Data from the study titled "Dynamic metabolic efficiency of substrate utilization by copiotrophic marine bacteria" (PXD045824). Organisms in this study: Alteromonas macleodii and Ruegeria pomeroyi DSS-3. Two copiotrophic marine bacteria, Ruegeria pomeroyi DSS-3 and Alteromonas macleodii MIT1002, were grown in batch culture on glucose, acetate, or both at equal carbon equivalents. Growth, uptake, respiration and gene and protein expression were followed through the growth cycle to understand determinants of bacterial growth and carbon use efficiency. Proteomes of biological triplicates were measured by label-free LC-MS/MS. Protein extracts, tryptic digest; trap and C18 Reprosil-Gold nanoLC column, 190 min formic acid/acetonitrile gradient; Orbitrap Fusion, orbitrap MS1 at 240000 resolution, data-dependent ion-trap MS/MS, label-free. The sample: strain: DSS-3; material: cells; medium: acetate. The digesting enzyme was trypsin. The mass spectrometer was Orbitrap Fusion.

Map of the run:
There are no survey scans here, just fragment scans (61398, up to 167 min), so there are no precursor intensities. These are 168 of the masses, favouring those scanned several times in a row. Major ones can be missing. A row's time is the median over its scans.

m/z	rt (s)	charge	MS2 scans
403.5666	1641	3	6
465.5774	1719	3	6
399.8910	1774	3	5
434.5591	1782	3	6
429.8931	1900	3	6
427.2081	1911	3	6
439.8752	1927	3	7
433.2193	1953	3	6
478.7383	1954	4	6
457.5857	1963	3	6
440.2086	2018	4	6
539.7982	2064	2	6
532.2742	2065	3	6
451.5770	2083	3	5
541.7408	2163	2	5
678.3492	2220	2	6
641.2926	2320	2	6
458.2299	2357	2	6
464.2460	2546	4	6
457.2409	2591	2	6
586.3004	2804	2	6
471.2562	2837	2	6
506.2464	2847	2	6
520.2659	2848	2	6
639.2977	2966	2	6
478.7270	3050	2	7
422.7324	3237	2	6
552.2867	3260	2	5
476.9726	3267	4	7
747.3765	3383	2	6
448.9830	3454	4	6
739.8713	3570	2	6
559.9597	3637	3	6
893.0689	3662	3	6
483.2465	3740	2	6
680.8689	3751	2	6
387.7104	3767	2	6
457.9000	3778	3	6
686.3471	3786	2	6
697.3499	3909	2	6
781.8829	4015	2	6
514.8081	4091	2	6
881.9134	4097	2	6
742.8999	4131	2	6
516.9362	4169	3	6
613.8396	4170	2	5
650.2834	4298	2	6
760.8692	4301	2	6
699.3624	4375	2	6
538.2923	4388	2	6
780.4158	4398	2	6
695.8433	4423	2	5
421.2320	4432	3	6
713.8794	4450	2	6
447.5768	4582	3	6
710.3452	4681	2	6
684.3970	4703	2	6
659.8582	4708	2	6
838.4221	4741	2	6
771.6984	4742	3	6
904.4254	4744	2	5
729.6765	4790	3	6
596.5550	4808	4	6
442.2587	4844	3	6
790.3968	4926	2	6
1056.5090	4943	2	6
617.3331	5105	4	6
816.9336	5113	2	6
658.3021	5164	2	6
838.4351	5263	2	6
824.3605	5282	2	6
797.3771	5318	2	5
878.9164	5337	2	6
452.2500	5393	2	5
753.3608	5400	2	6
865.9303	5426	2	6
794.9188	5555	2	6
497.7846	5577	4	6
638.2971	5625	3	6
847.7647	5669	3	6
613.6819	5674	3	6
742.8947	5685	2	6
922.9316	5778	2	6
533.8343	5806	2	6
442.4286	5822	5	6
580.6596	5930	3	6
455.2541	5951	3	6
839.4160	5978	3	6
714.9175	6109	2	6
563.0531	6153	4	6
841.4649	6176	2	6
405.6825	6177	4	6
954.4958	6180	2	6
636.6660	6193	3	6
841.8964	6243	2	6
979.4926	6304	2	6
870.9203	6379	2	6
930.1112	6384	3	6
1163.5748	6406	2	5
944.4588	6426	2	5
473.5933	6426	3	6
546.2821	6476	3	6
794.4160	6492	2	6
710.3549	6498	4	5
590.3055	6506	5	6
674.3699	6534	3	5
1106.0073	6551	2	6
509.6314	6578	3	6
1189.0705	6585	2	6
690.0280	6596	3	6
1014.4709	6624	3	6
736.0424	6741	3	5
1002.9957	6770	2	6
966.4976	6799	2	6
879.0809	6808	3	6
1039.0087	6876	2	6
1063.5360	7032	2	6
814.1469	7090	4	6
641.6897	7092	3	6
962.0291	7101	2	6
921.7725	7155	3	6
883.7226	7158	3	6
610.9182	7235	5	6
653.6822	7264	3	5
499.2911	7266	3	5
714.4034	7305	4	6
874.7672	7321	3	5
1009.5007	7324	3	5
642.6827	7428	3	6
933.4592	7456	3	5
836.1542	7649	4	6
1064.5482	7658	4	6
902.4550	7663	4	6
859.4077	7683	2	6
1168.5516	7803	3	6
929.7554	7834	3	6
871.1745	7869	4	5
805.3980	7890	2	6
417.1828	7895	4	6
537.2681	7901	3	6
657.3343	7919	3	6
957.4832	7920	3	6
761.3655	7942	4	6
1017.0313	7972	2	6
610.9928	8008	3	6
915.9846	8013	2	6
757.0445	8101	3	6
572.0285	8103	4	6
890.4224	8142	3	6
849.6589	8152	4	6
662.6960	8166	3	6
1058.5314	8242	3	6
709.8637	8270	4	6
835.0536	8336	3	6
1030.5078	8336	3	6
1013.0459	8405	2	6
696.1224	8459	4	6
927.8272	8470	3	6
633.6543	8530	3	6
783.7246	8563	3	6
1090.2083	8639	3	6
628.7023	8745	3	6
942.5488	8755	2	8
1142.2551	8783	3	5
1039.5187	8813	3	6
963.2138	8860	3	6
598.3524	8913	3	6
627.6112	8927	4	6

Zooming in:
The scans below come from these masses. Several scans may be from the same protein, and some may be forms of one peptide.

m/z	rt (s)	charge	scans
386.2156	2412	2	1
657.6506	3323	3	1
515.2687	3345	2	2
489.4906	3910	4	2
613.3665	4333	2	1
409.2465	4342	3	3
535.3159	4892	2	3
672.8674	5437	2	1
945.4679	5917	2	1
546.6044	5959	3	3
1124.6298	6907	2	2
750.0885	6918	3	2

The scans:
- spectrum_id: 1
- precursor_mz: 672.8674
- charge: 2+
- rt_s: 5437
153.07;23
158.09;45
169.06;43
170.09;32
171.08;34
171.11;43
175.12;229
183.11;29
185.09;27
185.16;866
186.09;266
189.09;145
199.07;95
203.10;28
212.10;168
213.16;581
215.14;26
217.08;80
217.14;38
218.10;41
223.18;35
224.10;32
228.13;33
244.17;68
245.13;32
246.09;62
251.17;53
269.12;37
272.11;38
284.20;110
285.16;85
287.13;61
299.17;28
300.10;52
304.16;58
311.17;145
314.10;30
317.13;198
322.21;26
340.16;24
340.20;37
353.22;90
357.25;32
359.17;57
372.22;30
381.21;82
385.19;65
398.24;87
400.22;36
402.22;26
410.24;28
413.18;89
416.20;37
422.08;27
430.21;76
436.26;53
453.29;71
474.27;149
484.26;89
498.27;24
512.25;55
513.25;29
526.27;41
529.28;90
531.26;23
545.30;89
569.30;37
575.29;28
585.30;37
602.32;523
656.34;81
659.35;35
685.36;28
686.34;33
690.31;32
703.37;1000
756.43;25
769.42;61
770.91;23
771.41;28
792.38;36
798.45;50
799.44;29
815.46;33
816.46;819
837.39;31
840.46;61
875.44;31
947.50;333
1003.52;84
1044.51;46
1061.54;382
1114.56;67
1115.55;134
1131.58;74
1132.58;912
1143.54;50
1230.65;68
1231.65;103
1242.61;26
Interpretation: LVANMLTGAGIER (99%)
Source protein: Ribose-phosphate pyrophosphokinase (prs, Q5LNP4)
Marked peaks: 158.09: y1-NH3+ | 171.11: int VA | 175.12: y1+ | 185.16: a2+ | 186.09: int AN | 213.16: b2+ | 215.14: int LT | 217.14: int ML-CO | 218.10: int NM-CO | 245.13: int ML | 246.09: int NM | 284.20: b3+ | 285.16: int VAN | 287.13: y2-NH3+ | 299.17: int GAGI | 304.16: y2+ | 317.13: int ANM | 359.17: int NML | 381.21: b4-NH3+ | 398.24: b4+ | 400.22: y3-NH3+ | 416.20: int VANM | 430.21: int ANML | 474.27: y4+ | 512.25: b5-NH3+ | 529.28: b5+ | 545.30: y5+ | 585.30: y6-NH3+ | 602.32: y6+ | 685.36: y7-H2O+ | 686.34: y7-NH3+ | 703.37: y7+ | 798.45: y8-H2O+ | 816.46: y8+ | 947.50: y9+ | 1044.51: y10-NH3+ | 1061.54: y10+ | 1114.56: y11-H2O+ | 1115.55: y11-NH3+ | 1132.58: y11+ | 1231.65: y12+
Probably co-isolated: DTDGSPNVVQYALSTSHPK, 3+, precursor 672.66. Ions: 217.08: b2+ | 244.17: y2+ | 569.30: y5+ | 656.34: y6+ | 769.42: y7+ | 840.46: y8+ | 1003.52: y9+ | 1131.58: y10+ | 1230.65: y11+

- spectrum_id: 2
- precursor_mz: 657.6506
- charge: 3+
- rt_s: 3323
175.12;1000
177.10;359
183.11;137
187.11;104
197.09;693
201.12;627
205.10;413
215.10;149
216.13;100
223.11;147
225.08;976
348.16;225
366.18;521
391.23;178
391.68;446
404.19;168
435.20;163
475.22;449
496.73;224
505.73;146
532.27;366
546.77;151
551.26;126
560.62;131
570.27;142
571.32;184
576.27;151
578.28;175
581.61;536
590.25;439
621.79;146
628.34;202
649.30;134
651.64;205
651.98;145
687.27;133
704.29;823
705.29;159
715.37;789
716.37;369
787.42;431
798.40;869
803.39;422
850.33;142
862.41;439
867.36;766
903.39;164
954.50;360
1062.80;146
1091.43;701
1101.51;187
Interpretation: EVHSYISHGVM[Oxidation]SGPAVER (99%)
Source protein: Ribose-phosphate pyrophosphokinase (prs, Q5LNP4)
Marked peaks: 175.12: y1+ | 201.12: a2+ | 348.16: b3-H2O+ | 366.18: b3+ | 435.20: b4-H2O+ | 496.73: b9-H2O++ | 505.73: b9++ | 571.32: y5+ | 578.28: y11++ | 581.61: y16+++ | 621.79: y12++ | 628.34: y6+ | 651.64: prec-H2O+++ | 651.98: prec-NH3+++ | 715.37: y7+ | 803.39: y15++ | 862.41: y8+ | 954.50: y10-CH4SO+

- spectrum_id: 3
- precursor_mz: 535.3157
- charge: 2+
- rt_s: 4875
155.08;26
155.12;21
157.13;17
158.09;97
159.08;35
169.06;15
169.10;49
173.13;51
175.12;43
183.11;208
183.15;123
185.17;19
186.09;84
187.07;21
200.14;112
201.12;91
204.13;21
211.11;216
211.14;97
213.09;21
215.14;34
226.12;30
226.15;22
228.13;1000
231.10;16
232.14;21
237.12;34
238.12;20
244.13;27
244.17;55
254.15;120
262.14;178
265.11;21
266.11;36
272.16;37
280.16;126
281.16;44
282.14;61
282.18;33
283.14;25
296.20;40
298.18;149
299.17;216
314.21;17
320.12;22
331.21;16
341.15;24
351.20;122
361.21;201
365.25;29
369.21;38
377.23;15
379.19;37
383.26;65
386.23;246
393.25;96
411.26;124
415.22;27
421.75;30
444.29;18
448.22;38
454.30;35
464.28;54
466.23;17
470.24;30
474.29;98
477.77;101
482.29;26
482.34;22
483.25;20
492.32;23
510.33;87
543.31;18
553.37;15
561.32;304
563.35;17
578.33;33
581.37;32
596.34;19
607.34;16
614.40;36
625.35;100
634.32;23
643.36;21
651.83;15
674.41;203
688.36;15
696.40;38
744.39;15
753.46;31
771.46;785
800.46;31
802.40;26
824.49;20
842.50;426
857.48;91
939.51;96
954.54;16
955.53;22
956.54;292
Interpretation: INAPLSIVDK (99%)
Source protein: Ribose-phosphate pyrophosphokinase (prs, Q5LNP4)
Marked peaks: 158.09: int NA-CO | 169.10: int AP | 173.13: int LS-CO | 183.11: int LS-H2O | 183.15: int PL-CO | 186.09: int NA | 200.14: a2+ | 201.12: int LS | 211.11: b2-NH3+ | 211.14: int PL | 228.13: b2+ | 244.13: y2-H2O+ | 262.14: y2+ | 272.16: y5-H2O++ | 280.16: int PLS-H2O | 281.16: y5++ | 282.14: b3-NH3+ | 282.18: int APL | 283.14: int NAP | 296.20: int LSI-H2O | 298.18: int PLS | 299.17: b3+ | 314.21: int LSI | 361.21: y3+ | 369.21: int APLS | 377.23: y7-H2O++ | 379.19: b4-NH3+ | 386.23: y7++ | 411.26: int PLSI | 415.22: int SIVD | 421.75: y8++ | 474.29: y4+ | 510.33: int PLSIV | 543.31: y5-H2O+ | 561.32: y5+ | 578.33: b6-H2O+ | 596.34: b6+ | 625.35: int PLSIVD | 674.41: y6+ | 753.46: y7-H2O+ | 771.46: y7+ | 842.50: y8+ | 939.51: y9-NH3+ | 956.54: y9+

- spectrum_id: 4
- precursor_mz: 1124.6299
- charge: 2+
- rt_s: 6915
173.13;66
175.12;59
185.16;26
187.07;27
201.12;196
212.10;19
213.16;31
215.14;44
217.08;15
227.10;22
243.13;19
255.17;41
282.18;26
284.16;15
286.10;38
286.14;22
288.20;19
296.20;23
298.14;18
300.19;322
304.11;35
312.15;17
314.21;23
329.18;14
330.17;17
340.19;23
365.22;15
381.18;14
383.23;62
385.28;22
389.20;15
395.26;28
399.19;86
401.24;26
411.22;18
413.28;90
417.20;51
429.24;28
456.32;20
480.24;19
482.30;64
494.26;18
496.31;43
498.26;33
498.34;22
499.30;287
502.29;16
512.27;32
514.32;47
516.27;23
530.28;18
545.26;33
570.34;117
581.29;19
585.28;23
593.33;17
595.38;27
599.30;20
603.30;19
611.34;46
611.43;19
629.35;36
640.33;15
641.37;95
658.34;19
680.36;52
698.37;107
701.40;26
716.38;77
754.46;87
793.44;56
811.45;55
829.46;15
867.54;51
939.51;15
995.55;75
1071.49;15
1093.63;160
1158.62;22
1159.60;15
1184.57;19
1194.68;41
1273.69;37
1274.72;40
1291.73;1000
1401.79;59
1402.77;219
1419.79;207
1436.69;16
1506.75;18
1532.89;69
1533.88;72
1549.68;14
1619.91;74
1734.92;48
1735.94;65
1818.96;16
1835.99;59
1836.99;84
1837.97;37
Interpretation: SLVITDSIQPTPEILAAPNIR (99%)
Source protein: Ribose-phosphate pyrophosphokinase (prs, Q5LNP4)
Marked peaks: 173.13: a2+ | 175.12: y1+ | 185.16: int LV-CO | 201.12: b2+ | 212.10: int PN | 213.16: int LV | 215.14: int IT | 217.08: int TD | 227.10: int PE | 243.13: int EI | 282.18: b3-H2O+ | 286.10: int TDS-H2O | 288.20: y2+ | 296.20: int VIT-H2O | 300.19: b3+ | 304.11: int TDS | 312.15: int ITD-H2O | 314.21: int VIT | 329.18: int SIQ | 330.17: int ITD | 340.19: int PEI | 385.28: a4+ | 395.26: b4-H2O+ | 413.28: b4+ | 417.20: int ITDS | 429.24: int VITD | 496.31: b5-H2O+ | 499.30: y4+ | 514.32: b5+ | 570.34: y5+ | 611.34: b6-H2O+ | 629.35: b6+ | 641.37: y6+ | 698.37: b7-H2O+ | 701.40: y13-H2O++ | 716.38: b7+ | 754.46: y7+ | 811.45: b8-H2O+ | 829.46: b8+ | 867.54: y8+ | 939.51: b9-H2O+ | 1093.63: y10+ | 1194.68: y11+ | 1291.73: y12+ | 1401.79: y13-H2O+ | 1402.77: y13-NH3+ | 1419.79: y13+ | 1532.89: y14+ | 1533.88: y14+ M+1 | 1619.91: y15+ | 1734.92: y16+ | 1735.94: y16+ M+1 | 1818.96: y17-NH3+ | 1835.99: y17+ | 1836.99: y17+ M+1

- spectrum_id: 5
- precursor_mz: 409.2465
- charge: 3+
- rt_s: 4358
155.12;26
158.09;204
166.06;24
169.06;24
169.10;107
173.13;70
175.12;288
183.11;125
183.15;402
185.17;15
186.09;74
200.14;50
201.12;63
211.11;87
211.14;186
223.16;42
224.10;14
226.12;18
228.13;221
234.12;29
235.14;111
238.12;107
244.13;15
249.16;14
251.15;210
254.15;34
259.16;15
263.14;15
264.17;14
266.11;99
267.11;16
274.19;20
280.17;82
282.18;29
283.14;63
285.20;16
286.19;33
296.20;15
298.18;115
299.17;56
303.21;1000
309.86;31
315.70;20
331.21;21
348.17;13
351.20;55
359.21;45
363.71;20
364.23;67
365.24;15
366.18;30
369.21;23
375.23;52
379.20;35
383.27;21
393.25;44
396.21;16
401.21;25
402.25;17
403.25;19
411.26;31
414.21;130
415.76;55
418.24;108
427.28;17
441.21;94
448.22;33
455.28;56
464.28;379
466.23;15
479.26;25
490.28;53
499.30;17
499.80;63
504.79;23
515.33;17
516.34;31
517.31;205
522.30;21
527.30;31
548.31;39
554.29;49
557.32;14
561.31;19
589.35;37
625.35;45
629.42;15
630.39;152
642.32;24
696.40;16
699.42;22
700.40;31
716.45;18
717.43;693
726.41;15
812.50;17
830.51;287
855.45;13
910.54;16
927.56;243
Compared with scan 3, the neutral mass is about 156.10 Da heavier. The peaks in common include that scan's b2+ and b3+. Moved by the same mass, divided by the ion's charge: that scan's y2+ to 418.24 (y3+ here), y3+ to 517.31 (y4+ here), y4+ to 630.39 (y5+ here), y5+ to 717.43 (y6+ here), y5++ to 359.21 (y6++ here).
Interpretation: INAPLSIVDKR (99%)
Source protein: Ribose-phosphate pyrophosphokinase (prs, Q5LNP4)
Marked peaks: 158.09: y1-NH3+ | 169.10: int AP | 173.13: int LS-CO | 175.12: y1+ | 183.11: int LS-H2O | 186.09: int NA | 200.14: a2+ | 201.12: int LS | 211.11: b2-NH3+ | 228.13: b2+ | 244.13: int DK | 259.16: y4++ | 280.17: int PLS-H2O | 282.18: int APL | 283.14: int NAP | 285.20: y2-H2O+ | 286.19: y2-NH3+ | 298.18: int PLS | 299.17: b3+ | 303.21: y2+ | 309.86: y8+++ | 315.70: y5++ | 359.21: y6++ | 369.21: int APLS | 379.20: b4-NH3+ | 401.21: y3-NH3+ | 411.26: int PLSI | 415.76: y7++ | 418.24: y3+ | 455.28: y8-H2O++ | 464.28: y8++ | 499.30: y4-H2O+ | 499.80: y9++ | 517.31: y4+ | 548.31: y10-NH3++ | 625.35: int PLSIVD | 630.39: y5+ | 699.42: y6-H2O+ | 700.40: y6-NH3+ | 717.43: y6+ | 812.50: y7-H2O+ | 830.51: y7+ | 910.54: y8-NH3+ | 927.56: y8+
Probably co-isolated: PLYEHVMIAR, 3+, precursor 410.22. Ions: 211.14: b2+ | 490.28: y4+ | 589.35: y5+ | 726.41: y6+ | 855.45: y7+

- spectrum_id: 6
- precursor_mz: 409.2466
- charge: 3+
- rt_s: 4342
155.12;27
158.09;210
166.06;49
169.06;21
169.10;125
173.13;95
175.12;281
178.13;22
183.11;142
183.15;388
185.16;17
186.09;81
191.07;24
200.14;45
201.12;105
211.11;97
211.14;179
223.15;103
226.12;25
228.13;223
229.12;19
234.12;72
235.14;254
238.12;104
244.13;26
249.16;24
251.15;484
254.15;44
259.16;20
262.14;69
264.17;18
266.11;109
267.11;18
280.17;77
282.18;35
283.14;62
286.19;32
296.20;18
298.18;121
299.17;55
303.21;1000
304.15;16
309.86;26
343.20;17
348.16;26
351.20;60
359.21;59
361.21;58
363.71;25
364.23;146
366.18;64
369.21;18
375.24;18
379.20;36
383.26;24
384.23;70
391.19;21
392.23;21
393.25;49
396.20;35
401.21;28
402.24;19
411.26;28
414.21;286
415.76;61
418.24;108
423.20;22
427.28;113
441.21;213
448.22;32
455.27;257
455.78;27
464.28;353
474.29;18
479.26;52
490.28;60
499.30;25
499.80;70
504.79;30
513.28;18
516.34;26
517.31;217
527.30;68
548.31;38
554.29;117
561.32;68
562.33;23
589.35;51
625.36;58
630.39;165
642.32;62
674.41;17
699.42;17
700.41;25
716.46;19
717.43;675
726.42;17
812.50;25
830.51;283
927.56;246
Same precursor as scan 5 and at about the same time. The peaks in common include scan 5's y6+, y6++, y7+, y7++, y8+, y8++, y8+++ and y9++.
Interpretation: INAPLSIVDKR (99%)
Source protein: Ribose-phosphate pyrophosphokinase (prs, Q5LNP4)
Marked peaks: 158.09: y1-NH3+ | 169.10: int AP | 173.13: int LS-CO | 175.12: y1+ | 183.11: int LS-H2O | 183.15: int PL-CO | 186.09: int NA | 200.14: a2+ | 201.12: int LS | 211.11: b2-NH3+ | 211.14: int PL | 228.13: b2+ | 244.13: int DK | 259.16: y4++ | 280.17: int PLS-H2O | 282.18: int APL | 283.14: int NAP | 286.19: y2-NH3+ | 298.18: int PLS | 299.17: b3+ | 303.21: y2+ | 309.86: y8+++ | 343.20: int VDK | 359.21: y6++ | 369.21: int APLS | 379.20: b4-NH3+ | 401.21: y3-NH3+ | 411.26: int PLSI | 415.76: y7++ | 418.24: y3+ | 464.28: y8++ | 499.30: y4-H2O+ | 499.80: y9++ | 517.31: y4+ | 548.31: y10-NH3++ | 625.36: int PLSIVD | 630.39: y5+ | 699.42: y6-H2O+ | 717.43: y6+ | 812.50: y7-H2O+ | 830.51: y7+ | 927.56: y8+

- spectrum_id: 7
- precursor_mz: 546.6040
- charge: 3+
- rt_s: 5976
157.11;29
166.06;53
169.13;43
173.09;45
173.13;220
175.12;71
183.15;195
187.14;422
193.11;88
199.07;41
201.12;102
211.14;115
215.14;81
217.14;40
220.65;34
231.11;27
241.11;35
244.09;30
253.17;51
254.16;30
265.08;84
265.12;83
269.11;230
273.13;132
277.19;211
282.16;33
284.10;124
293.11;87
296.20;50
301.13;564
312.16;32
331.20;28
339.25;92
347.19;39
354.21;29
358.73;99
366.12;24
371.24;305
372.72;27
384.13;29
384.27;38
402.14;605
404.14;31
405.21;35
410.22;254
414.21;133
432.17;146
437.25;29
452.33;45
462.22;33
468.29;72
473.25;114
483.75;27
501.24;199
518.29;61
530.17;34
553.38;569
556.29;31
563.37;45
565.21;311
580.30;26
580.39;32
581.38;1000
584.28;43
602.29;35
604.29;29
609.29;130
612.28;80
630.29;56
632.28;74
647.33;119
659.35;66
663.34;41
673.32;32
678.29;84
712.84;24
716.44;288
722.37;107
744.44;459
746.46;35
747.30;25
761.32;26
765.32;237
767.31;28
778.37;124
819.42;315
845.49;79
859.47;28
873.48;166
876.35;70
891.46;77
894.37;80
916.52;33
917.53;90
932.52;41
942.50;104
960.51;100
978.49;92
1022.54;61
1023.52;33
Interpretation: TLRPIYESLYHMD (99%)
Source protein: Ribose-phosphate pyrophosphokinase (prs, Q5LNP4)
Marked peaks: 187.14: a2+ | 215.14: b2+ | 265.08: y2+ | 354.21: b3-NH3+ | 371.24: b3+ | 372.72: b6++ | 384.13: y3-H2O+ | 402.14: y3+ | 414.21: int LYH | 432.17: int YHM | 468.29: b4+ | 501.24: int SLYH | 553.38: a5+ | 563.37: b5-H2O+ | 565.21: y4+ | 581.38: b5+ | 678.29: y5+ | 716.44: a6+ | 744.44: b6+ | 747.30: y6-H2O+ | 765.32: y6+ | 845.49: a7+ | 873.48: b7+ | 876.35: y7-H2O+ | 894.37: y7+ | 932.52: a8+ | 942.50: b8-H2O+ | 960.51: b8+
Probably co-isolated: LSLMELTER, 2+, precursor 546.29. Ions: 175.12: y1+ | 201.12: b2+ | 405.21: y3+ | 518.29: y4+ | 647.33: y5+ | 778.37: y6+ | 891.46: y7+ | 978.49: y8+

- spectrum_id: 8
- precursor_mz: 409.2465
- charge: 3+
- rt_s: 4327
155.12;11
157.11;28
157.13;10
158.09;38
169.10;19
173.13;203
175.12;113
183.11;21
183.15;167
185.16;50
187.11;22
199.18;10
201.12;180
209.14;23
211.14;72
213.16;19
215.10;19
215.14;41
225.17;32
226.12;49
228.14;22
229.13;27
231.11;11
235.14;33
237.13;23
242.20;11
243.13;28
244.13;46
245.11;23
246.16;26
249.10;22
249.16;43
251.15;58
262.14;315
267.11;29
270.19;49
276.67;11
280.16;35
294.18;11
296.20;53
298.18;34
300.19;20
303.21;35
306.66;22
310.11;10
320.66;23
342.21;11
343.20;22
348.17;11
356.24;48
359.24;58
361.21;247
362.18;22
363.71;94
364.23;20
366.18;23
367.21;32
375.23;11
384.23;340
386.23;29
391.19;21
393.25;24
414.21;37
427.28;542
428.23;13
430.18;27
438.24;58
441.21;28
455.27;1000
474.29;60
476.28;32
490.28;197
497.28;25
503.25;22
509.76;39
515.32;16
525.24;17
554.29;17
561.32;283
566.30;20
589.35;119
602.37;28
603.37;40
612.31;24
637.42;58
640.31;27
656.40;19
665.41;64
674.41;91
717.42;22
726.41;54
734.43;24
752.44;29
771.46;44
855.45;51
Against scan 3, this peptide measures about 156.10 Da heavier. The peaks in common include scan 3's y2+, y3+, y4+, y5+, y6+, y7+ and y7++. Shifted by that mass: scan 3's b2+ to 384.23 (b3+ here), b3+ to 455.27 (b4+ here), b6+ to 752.44 (b7+ here).
Interpretation: RINAPLSIVDK (99%)
Source protein: Ribose-phosphate pyrophosphokinase (prs, Q5LNP4)
Marked peaks: 169.10: int AP | 173.13: int LS-CO | 183.11: int LS-H2O | 185.16: int IV-CO | 187.11: int VD-CO | 201.12: int LS | 213.16: int IV | 215.10: int VD | 228.14: b4++ | 242.20: a2+ | 244.13: y2-H2O+ | 245.11: y2-NH3+ | 262.14: y2+ | 270.19: b2+ | 276.67: b5++ | 280.16: int PLS-H2O | 298.18: int PLS | 300.19: int SIV | 343.20: y3-H2O+ | 356.24: a3+ | 361.21: y3+ | 367.21: b3-NH3+ | 384.23: b3+ | 386.23: y7++ | 427.28: a4+ | 438.24: b4-NH3+ | 455.27: b4+ | 474.29: y4+ | 561.32: y5+ | 637.42: a6+ | 656.40: y6-H2O+ | 665.41: b6+ | 674.41: y6+ | 734.43: b7-H2O+ | 752.44: b7+ | 771.46: y7+
Probably co-isolated: PLYEHVMIAR, 3+, precursor 410.22. Ions: 175.12: y1+ | 211.14: b2+ | 246.16: y2+ | 359.24: y3+ | 490.28: y4+ | 503.25: b4+ | 589.35: y5+ | 640.31: b5+ | 726.41: y6+ | 855.45: y7+

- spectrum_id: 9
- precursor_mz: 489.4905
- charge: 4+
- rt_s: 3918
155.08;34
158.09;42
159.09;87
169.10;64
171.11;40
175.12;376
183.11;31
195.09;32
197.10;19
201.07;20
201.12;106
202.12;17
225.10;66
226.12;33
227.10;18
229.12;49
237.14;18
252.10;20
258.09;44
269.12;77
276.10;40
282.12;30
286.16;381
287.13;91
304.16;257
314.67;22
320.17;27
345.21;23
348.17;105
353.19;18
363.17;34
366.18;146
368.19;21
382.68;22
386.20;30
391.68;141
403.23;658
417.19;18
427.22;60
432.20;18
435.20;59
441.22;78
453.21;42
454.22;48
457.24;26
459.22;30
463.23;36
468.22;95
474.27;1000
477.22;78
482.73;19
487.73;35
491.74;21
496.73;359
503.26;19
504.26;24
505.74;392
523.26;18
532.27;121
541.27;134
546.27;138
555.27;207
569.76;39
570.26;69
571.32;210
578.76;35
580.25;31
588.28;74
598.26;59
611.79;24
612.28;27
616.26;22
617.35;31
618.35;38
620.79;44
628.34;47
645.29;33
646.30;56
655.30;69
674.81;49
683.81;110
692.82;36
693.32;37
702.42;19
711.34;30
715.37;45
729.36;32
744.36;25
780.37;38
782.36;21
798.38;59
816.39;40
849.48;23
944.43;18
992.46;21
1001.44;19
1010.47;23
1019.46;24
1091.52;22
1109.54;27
Against scan 2, this peptide measures about 16.00 Da lighter. The peaks in common include scan 2's b3+, b9++, y1+, y5+, y6+ and y7+.
Interpretation: EVHSYISHGVMSGPAVER (99%)
Source protein: Ribose-phosphate pyrophosphokinase (prs, Q5LNP4)
Marked peaks: 155.08: int GP | 158.09: y1-NH3+ | 169.10: int PA | 171.11: int AV | 175.12: y1+ | 195.09: int HG | 197.10: int HS-CO | 201.12: a2+ | 202.12: y3++ | 225.10: int HS | 226.12: int GPA | 229.12: b2+ | 237.14: int VH | 258.09: int MSG-H2O | 276.10: int MSG | 282.12: int SHG | 286.16: y5++ | 287.13: y2-NH3+ | 304.16: y2+ | 314.67: y6++ | 348.17: b3-H2O+ | 366.18: b3+ | 386.20: y3-NH3+ | 403.23: y3+ | 435.20: b4-H2O+ | 453.21: b4+ | 457.24: y4-NH3+ | 468.22: b8-H2O++ | 474.27: y4+ | 477.22: b8++ | 496.73: b9-H2O++ | 505.74: b9++ | 546.27: b10-H2O++ | 555.27: b10++ | 571.32: y5+ | 598.26: b5-H2O+ | 611.79: b11-H2O++ | 612.28: b11-H2O++ M+1 | 620.79: b11++ | 628.34: y6+ | 655.30: b12-H2O++ | 683.81: b13-H2O++ | 692.82: b13++ | 693.32: b13++ M+1 | 711.34: b6-H2O+ | 715.37: y7+ | 729.36: b6+ | 798.38: b7-H2O+ | 816.39: b7+ | 992.46: b9-H2O+ | 1010.47: b9+ | 1091.52: b10-H2O+ | 1109.54: b10+

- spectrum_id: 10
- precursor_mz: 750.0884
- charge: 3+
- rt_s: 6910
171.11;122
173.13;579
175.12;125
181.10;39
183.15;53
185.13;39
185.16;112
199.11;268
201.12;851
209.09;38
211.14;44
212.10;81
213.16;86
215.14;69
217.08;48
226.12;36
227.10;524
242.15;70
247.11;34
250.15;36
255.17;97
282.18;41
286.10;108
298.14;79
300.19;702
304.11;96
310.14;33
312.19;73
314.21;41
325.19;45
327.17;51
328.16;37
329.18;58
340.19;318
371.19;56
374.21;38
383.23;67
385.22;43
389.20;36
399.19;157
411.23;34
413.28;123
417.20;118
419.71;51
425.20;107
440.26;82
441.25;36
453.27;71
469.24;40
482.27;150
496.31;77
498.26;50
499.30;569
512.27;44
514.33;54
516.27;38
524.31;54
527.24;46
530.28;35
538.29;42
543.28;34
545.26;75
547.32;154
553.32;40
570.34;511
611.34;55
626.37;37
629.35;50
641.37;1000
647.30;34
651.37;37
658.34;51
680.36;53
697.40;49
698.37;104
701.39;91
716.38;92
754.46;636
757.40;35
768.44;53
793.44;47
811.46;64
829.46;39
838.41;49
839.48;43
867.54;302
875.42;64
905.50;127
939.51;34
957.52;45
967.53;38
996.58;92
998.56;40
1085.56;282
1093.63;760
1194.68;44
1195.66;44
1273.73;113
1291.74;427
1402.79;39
Same neutral mass as scan 4, in a different charge state and at about the same time. The peaks in common include scan 4's y4+, y5+, y6+, y7+, y8+, y10+, y11+ and y12+.
Interpretation: SLVITDSIQPTPEILAAPNIR (99%)
Source protein: Ribose-phosphate pyrophosphokinase (prs, Q5LNP4)
Marked peaks: 171.11: int PT-CO | 173.13: a2+ | 175.12: y1+ | 181.10: int PT-H2O | 185.13: int LA | 185.16: int LV-CO | 199.11: int PT | 201.12: b2+ | 209.09: int PE-H2O | 212.10: int PN | 213.16: int LV | 215.14: int IT | 217.08: int TD | 226.12: int QP | 227.10: int PE | 242.15: int IQ | 250.15: y4++ | 282.18: b3-H2O+ | 286.10: int TDS-H2O | 300.19: b3+ | 304.11: int TDS | 314.21: int VIT | 325.19: int PNI | 327.17: int QPT | 329.18: int SIQ | 340.19: int PEI | 385.22: y3-NH3+ | 413.28: b4+ | 417.20: int ITDS | 425.20: int PTPE | 453.27: int PEIL | 482.27: y4-NH3+ | 496.31: b5-H2O+ | 499.30: y4+ | 514.33: b5+ | 524.31: int PEILA | 538.29: int PTPEI | 547.32: y10++ | 570.34: y5+ | 611.34: b6-H2O+ | 629.35: b6+ | 641.37: y6+ | 651.37: int PTPEIL | 698.37: b7-H2O+ | 701.39: y13-H2O++ | 716.38: b7+ | 754.46: y7+ | 811.46: b8-H2O+ | 829.46: b8+ | 867.54: y8+ | 939.51: b9-H2O+ | 957.52: b9+ | 996.58: y9+ | 1093.63: y10+ | 1194.68: y11+ | 1273.73: y12-H2O+ | 1291.74: y12+

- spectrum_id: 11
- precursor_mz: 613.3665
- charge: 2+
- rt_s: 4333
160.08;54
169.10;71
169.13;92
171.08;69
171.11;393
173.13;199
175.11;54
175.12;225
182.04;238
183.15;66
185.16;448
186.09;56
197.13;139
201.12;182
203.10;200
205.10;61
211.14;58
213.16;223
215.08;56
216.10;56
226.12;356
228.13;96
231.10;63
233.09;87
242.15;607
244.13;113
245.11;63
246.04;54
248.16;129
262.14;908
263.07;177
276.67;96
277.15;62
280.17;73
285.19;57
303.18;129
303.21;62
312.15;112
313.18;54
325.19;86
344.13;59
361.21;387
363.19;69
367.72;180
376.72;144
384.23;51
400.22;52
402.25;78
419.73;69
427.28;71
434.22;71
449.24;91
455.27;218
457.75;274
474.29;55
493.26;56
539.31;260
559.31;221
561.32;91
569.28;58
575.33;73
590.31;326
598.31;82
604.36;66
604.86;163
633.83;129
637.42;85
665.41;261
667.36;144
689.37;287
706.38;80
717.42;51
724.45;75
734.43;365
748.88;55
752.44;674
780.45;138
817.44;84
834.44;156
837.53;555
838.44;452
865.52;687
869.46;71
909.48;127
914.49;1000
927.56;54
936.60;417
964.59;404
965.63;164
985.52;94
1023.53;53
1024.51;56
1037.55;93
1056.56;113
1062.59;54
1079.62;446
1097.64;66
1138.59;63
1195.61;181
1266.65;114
Same neutral mass as scan 8, in a different charge state and at about the same time. Shared peaks include scan 8's b4+, b5++, b6+, b7+, y2+, y3+, y4+ and y5+.
Interpretation: RINAPLSIVDK (99%)
Source protein: Ribose-phosphate pyrophosphokinase (prs, Q5LNP4)
Marked peaks: 244.13: y2-H2O+ | 245.11: y2-NH3+ | 262.14: y2+ | 276.67: b5++ | 361.21: y3+ | 367.72: b7-H2O++ | 376.72: b7++ | 384.23: b3+ | 427.28: a4+ | 455.27: b4+ | 474.29: y4+ | 561.32: y5+ | 604.36: prec-H2O++ | 604.86: prec-NH3++ | 665.41: b6+ | 724.45: a7+ | 734.43: b7-H2O+ | 752.44: b7+ | 837.53: a8+ | 865.52: b8+ | 936.60: a9+ | 964.59: b9+ | 1062.59: b10-NH3+ | 1079.62: b10+

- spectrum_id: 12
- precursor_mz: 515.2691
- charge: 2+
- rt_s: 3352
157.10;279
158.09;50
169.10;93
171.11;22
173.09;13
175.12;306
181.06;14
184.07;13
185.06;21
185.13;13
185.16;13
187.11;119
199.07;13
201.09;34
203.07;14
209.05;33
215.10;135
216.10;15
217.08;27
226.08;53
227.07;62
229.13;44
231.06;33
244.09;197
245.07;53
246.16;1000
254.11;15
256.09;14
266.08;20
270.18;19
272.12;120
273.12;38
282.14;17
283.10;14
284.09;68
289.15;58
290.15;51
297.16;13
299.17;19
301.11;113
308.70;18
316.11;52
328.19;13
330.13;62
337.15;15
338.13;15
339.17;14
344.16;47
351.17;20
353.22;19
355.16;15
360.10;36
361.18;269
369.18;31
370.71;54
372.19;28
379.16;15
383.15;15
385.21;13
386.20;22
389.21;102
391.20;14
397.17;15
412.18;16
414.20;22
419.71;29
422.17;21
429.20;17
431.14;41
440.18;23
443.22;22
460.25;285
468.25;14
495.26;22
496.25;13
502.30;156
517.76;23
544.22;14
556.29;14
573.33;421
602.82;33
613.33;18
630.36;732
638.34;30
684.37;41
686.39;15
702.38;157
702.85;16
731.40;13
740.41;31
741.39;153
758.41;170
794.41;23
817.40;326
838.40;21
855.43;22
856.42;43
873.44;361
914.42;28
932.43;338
Interpretation: GVDQGLVDAR (99%)
Source protein: Ribose-phosphate pyrophosphokinase (prs, Q5LNP4)
Marked peaks: 157.10: b2+ | 158.09: y1-NH3+ | 171.11: int GL | 175.12: y1+ | 216.10: int DQ-CO | 229.13: y2-NH3+ | 244.09: int DQ | 246.16: y2+ | 254.11: b3-H2O+ | 270.18: int GLV | 272.12: b3+ | 299.17: int QGL | 301.11: int DQG | 328.19: int LVD | 344.16: y3-NH3+ | 361.18: y3+ | 370.71: y7-H2O++ | 383.15: b4-NH3+ | 385.21: int GLVD | 414.20: int DQGL | 440.18: b5-NH3+ | 443.22: y4-NH3+ | 460.25: y4+ | 573.33: y5+ | 613.33: y6-NH3+ | 630.36: y6+ | 740.41: y7-H2O+ | 741.39: y7-NH3+ | 758.41: y7+ | 856.42: y8-NH3+ | 873.44: y8+
Probably co-isolated: VDDEALVDR, 2+, precursor 516.25. Ions: 215.10: b2+ | 290.15: y2+ | 330.13: b3+ | 389.21: y3+ | 502.30: y4+ | 702.38: y6+ | 817.40: y7+ | 932.43: y8+

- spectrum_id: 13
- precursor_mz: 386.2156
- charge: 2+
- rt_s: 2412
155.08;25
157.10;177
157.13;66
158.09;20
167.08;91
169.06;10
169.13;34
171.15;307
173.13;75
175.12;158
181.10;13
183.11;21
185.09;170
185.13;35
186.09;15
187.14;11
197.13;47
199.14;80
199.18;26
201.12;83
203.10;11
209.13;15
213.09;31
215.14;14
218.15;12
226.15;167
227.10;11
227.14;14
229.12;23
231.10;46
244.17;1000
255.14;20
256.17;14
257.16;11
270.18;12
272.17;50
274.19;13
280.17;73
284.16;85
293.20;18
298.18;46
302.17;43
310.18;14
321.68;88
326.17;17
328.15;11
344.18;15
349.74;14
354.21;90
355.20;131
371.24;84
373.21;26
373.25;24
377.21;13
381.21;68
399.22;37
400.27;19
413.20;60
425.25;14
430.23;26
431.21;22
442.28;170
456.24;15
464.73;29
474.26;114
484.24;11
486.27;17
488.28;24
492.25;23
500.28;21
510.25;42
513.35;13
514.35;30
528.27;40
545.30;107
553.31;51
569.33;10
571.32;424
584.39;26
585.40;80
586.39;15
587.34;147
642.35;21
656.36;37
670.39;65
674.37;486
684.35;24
Interpretation: PSLTEPK (99%)
Source protein: Ribose-phosphate pyrophosphokinase (prs, Q5LNP4)
Marked peaks: 157.10: a2+ | 167.08: b2-H2O+ | 173.13: int SL-CO | 183.11: int SL-H2O | 185.09: b2+ | 187.14: int LT-CO | 197.13: int LT-H2O | 201.12: int SL | 203.10: int TE-CO | 213.09: int TE-H2O | 215.14: int LT | 226.15: y2-H2O+ | 227.10: int EP | 227.14: y2-NH3+ | 229.12: y4-NH3++ | 231.10: int TE | 244.17: y2+ | 270.18: a3+ | 280.17: b3-H2O+ | 284.16: int SLT-H2O | 298.18: b3+ | 302.17: int SLT | 326.17: int LTE-H2O | 328.15: int TEP | 344.18: int LTE | 355.20: y3-H2O+ | 373.21: y3+ | 377.21: prec-H2O++ | 381.21: b4-H2O+ | 399.22: b4+ | 431.21: int SLTE | 456.24: y4-H2O+ | 474.26: y4+ | 510.25: b5-H2O+ | 528.27: b5+ | 569.33: y5-H2O+ | 587.34: y5+ | 656.36: y6-H2O+ | 674.37: y6+
Probably co-isolated: VVEAPVR, 2+, precursor 385.23. Ions: 175.12: y1+ | 199.14: b2+ | 274.19: y2+ | 371.24: y3+ | 442.28: y4+ | 571.32: y5+ | 670.39: y6+

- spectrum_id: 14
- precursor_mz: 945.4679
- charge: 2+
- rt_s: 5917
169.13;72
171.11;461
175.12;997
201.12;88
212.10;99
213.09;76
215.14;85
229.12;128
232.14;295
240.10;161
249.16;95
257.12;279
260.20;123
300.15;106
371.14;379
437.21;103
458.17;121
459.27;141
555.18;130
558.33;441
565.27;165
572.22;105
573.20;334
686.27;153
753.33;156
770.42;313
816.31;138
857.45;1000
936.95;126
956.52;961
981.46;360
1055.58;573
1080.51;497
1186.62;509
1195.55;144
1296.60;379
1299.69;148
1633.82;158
Interpretation: QQMSDLMVVSPDVGGVAR via the M+1 peak (90%)
Source protein: Ribose-phosphate pyrophosphokinase (prs, Q5LNP4)
Marked peaks: 171.11: int VA | 175.12: y1+ | 201.12: int DL-CO | 213.09: int PD | 229.12: int DL | 240.10: b2-NH3+ | 257.12: b2+ | 371.14: b3-NH3+ | 458.17: b4-NH3+ | 459.27: y5+ | 558.33: y6+ | 572.22: b5-H2O+ | 573.20: b5-NH3+ | 686.27: b6-NH3+ | 770.42: y8+ | 857.45: y9+ | 956.52: y10+ | 1055.58: y11+ | 1186.62: y12+ | 1299.69: y13+

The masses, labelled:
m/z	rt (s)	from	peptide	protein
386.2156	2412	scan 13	PSLTEPK	prs
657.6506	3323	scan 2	EVHSYISHGVM[Oxidation]SGPAVER	prs
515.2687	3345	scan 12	GVDQGLVDAR	prs
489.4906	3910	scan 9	EVHSYISHGVMSGPAVER	prs
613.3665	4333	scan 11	RINAPLSIVDK	prs
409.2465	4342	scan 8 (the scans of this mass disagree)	RINAPLSIVDK	prs
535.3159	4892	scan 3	INAPLSIVDK	prs
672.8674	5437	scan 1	LVANMLTGAGIER	prs
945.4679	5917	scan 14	QQMSDLMVVSPDVGGVAR via the M+1 peak	prs
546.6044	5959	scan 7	TLRPIYESLYHMD	prs
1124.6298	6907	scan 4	SLVITDSIQPTPEILAAPNIR	prs
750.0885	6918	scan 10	SLVITDSIQPTPEILAAPNIR	prs

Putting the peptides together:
- Scans 1, 2, 3, 4, 5, 6, 7, 8, 9, 10, 11, 12, 13 and 14: 10 peptides of Ribose-phosphate pyrophosphokinase (prs, Q5LNP4). These scans cover residues 2-8, 31-40, 120-132, 170-187, 194-205, 253-270, 278-298 and 327-339 of its 339 residues.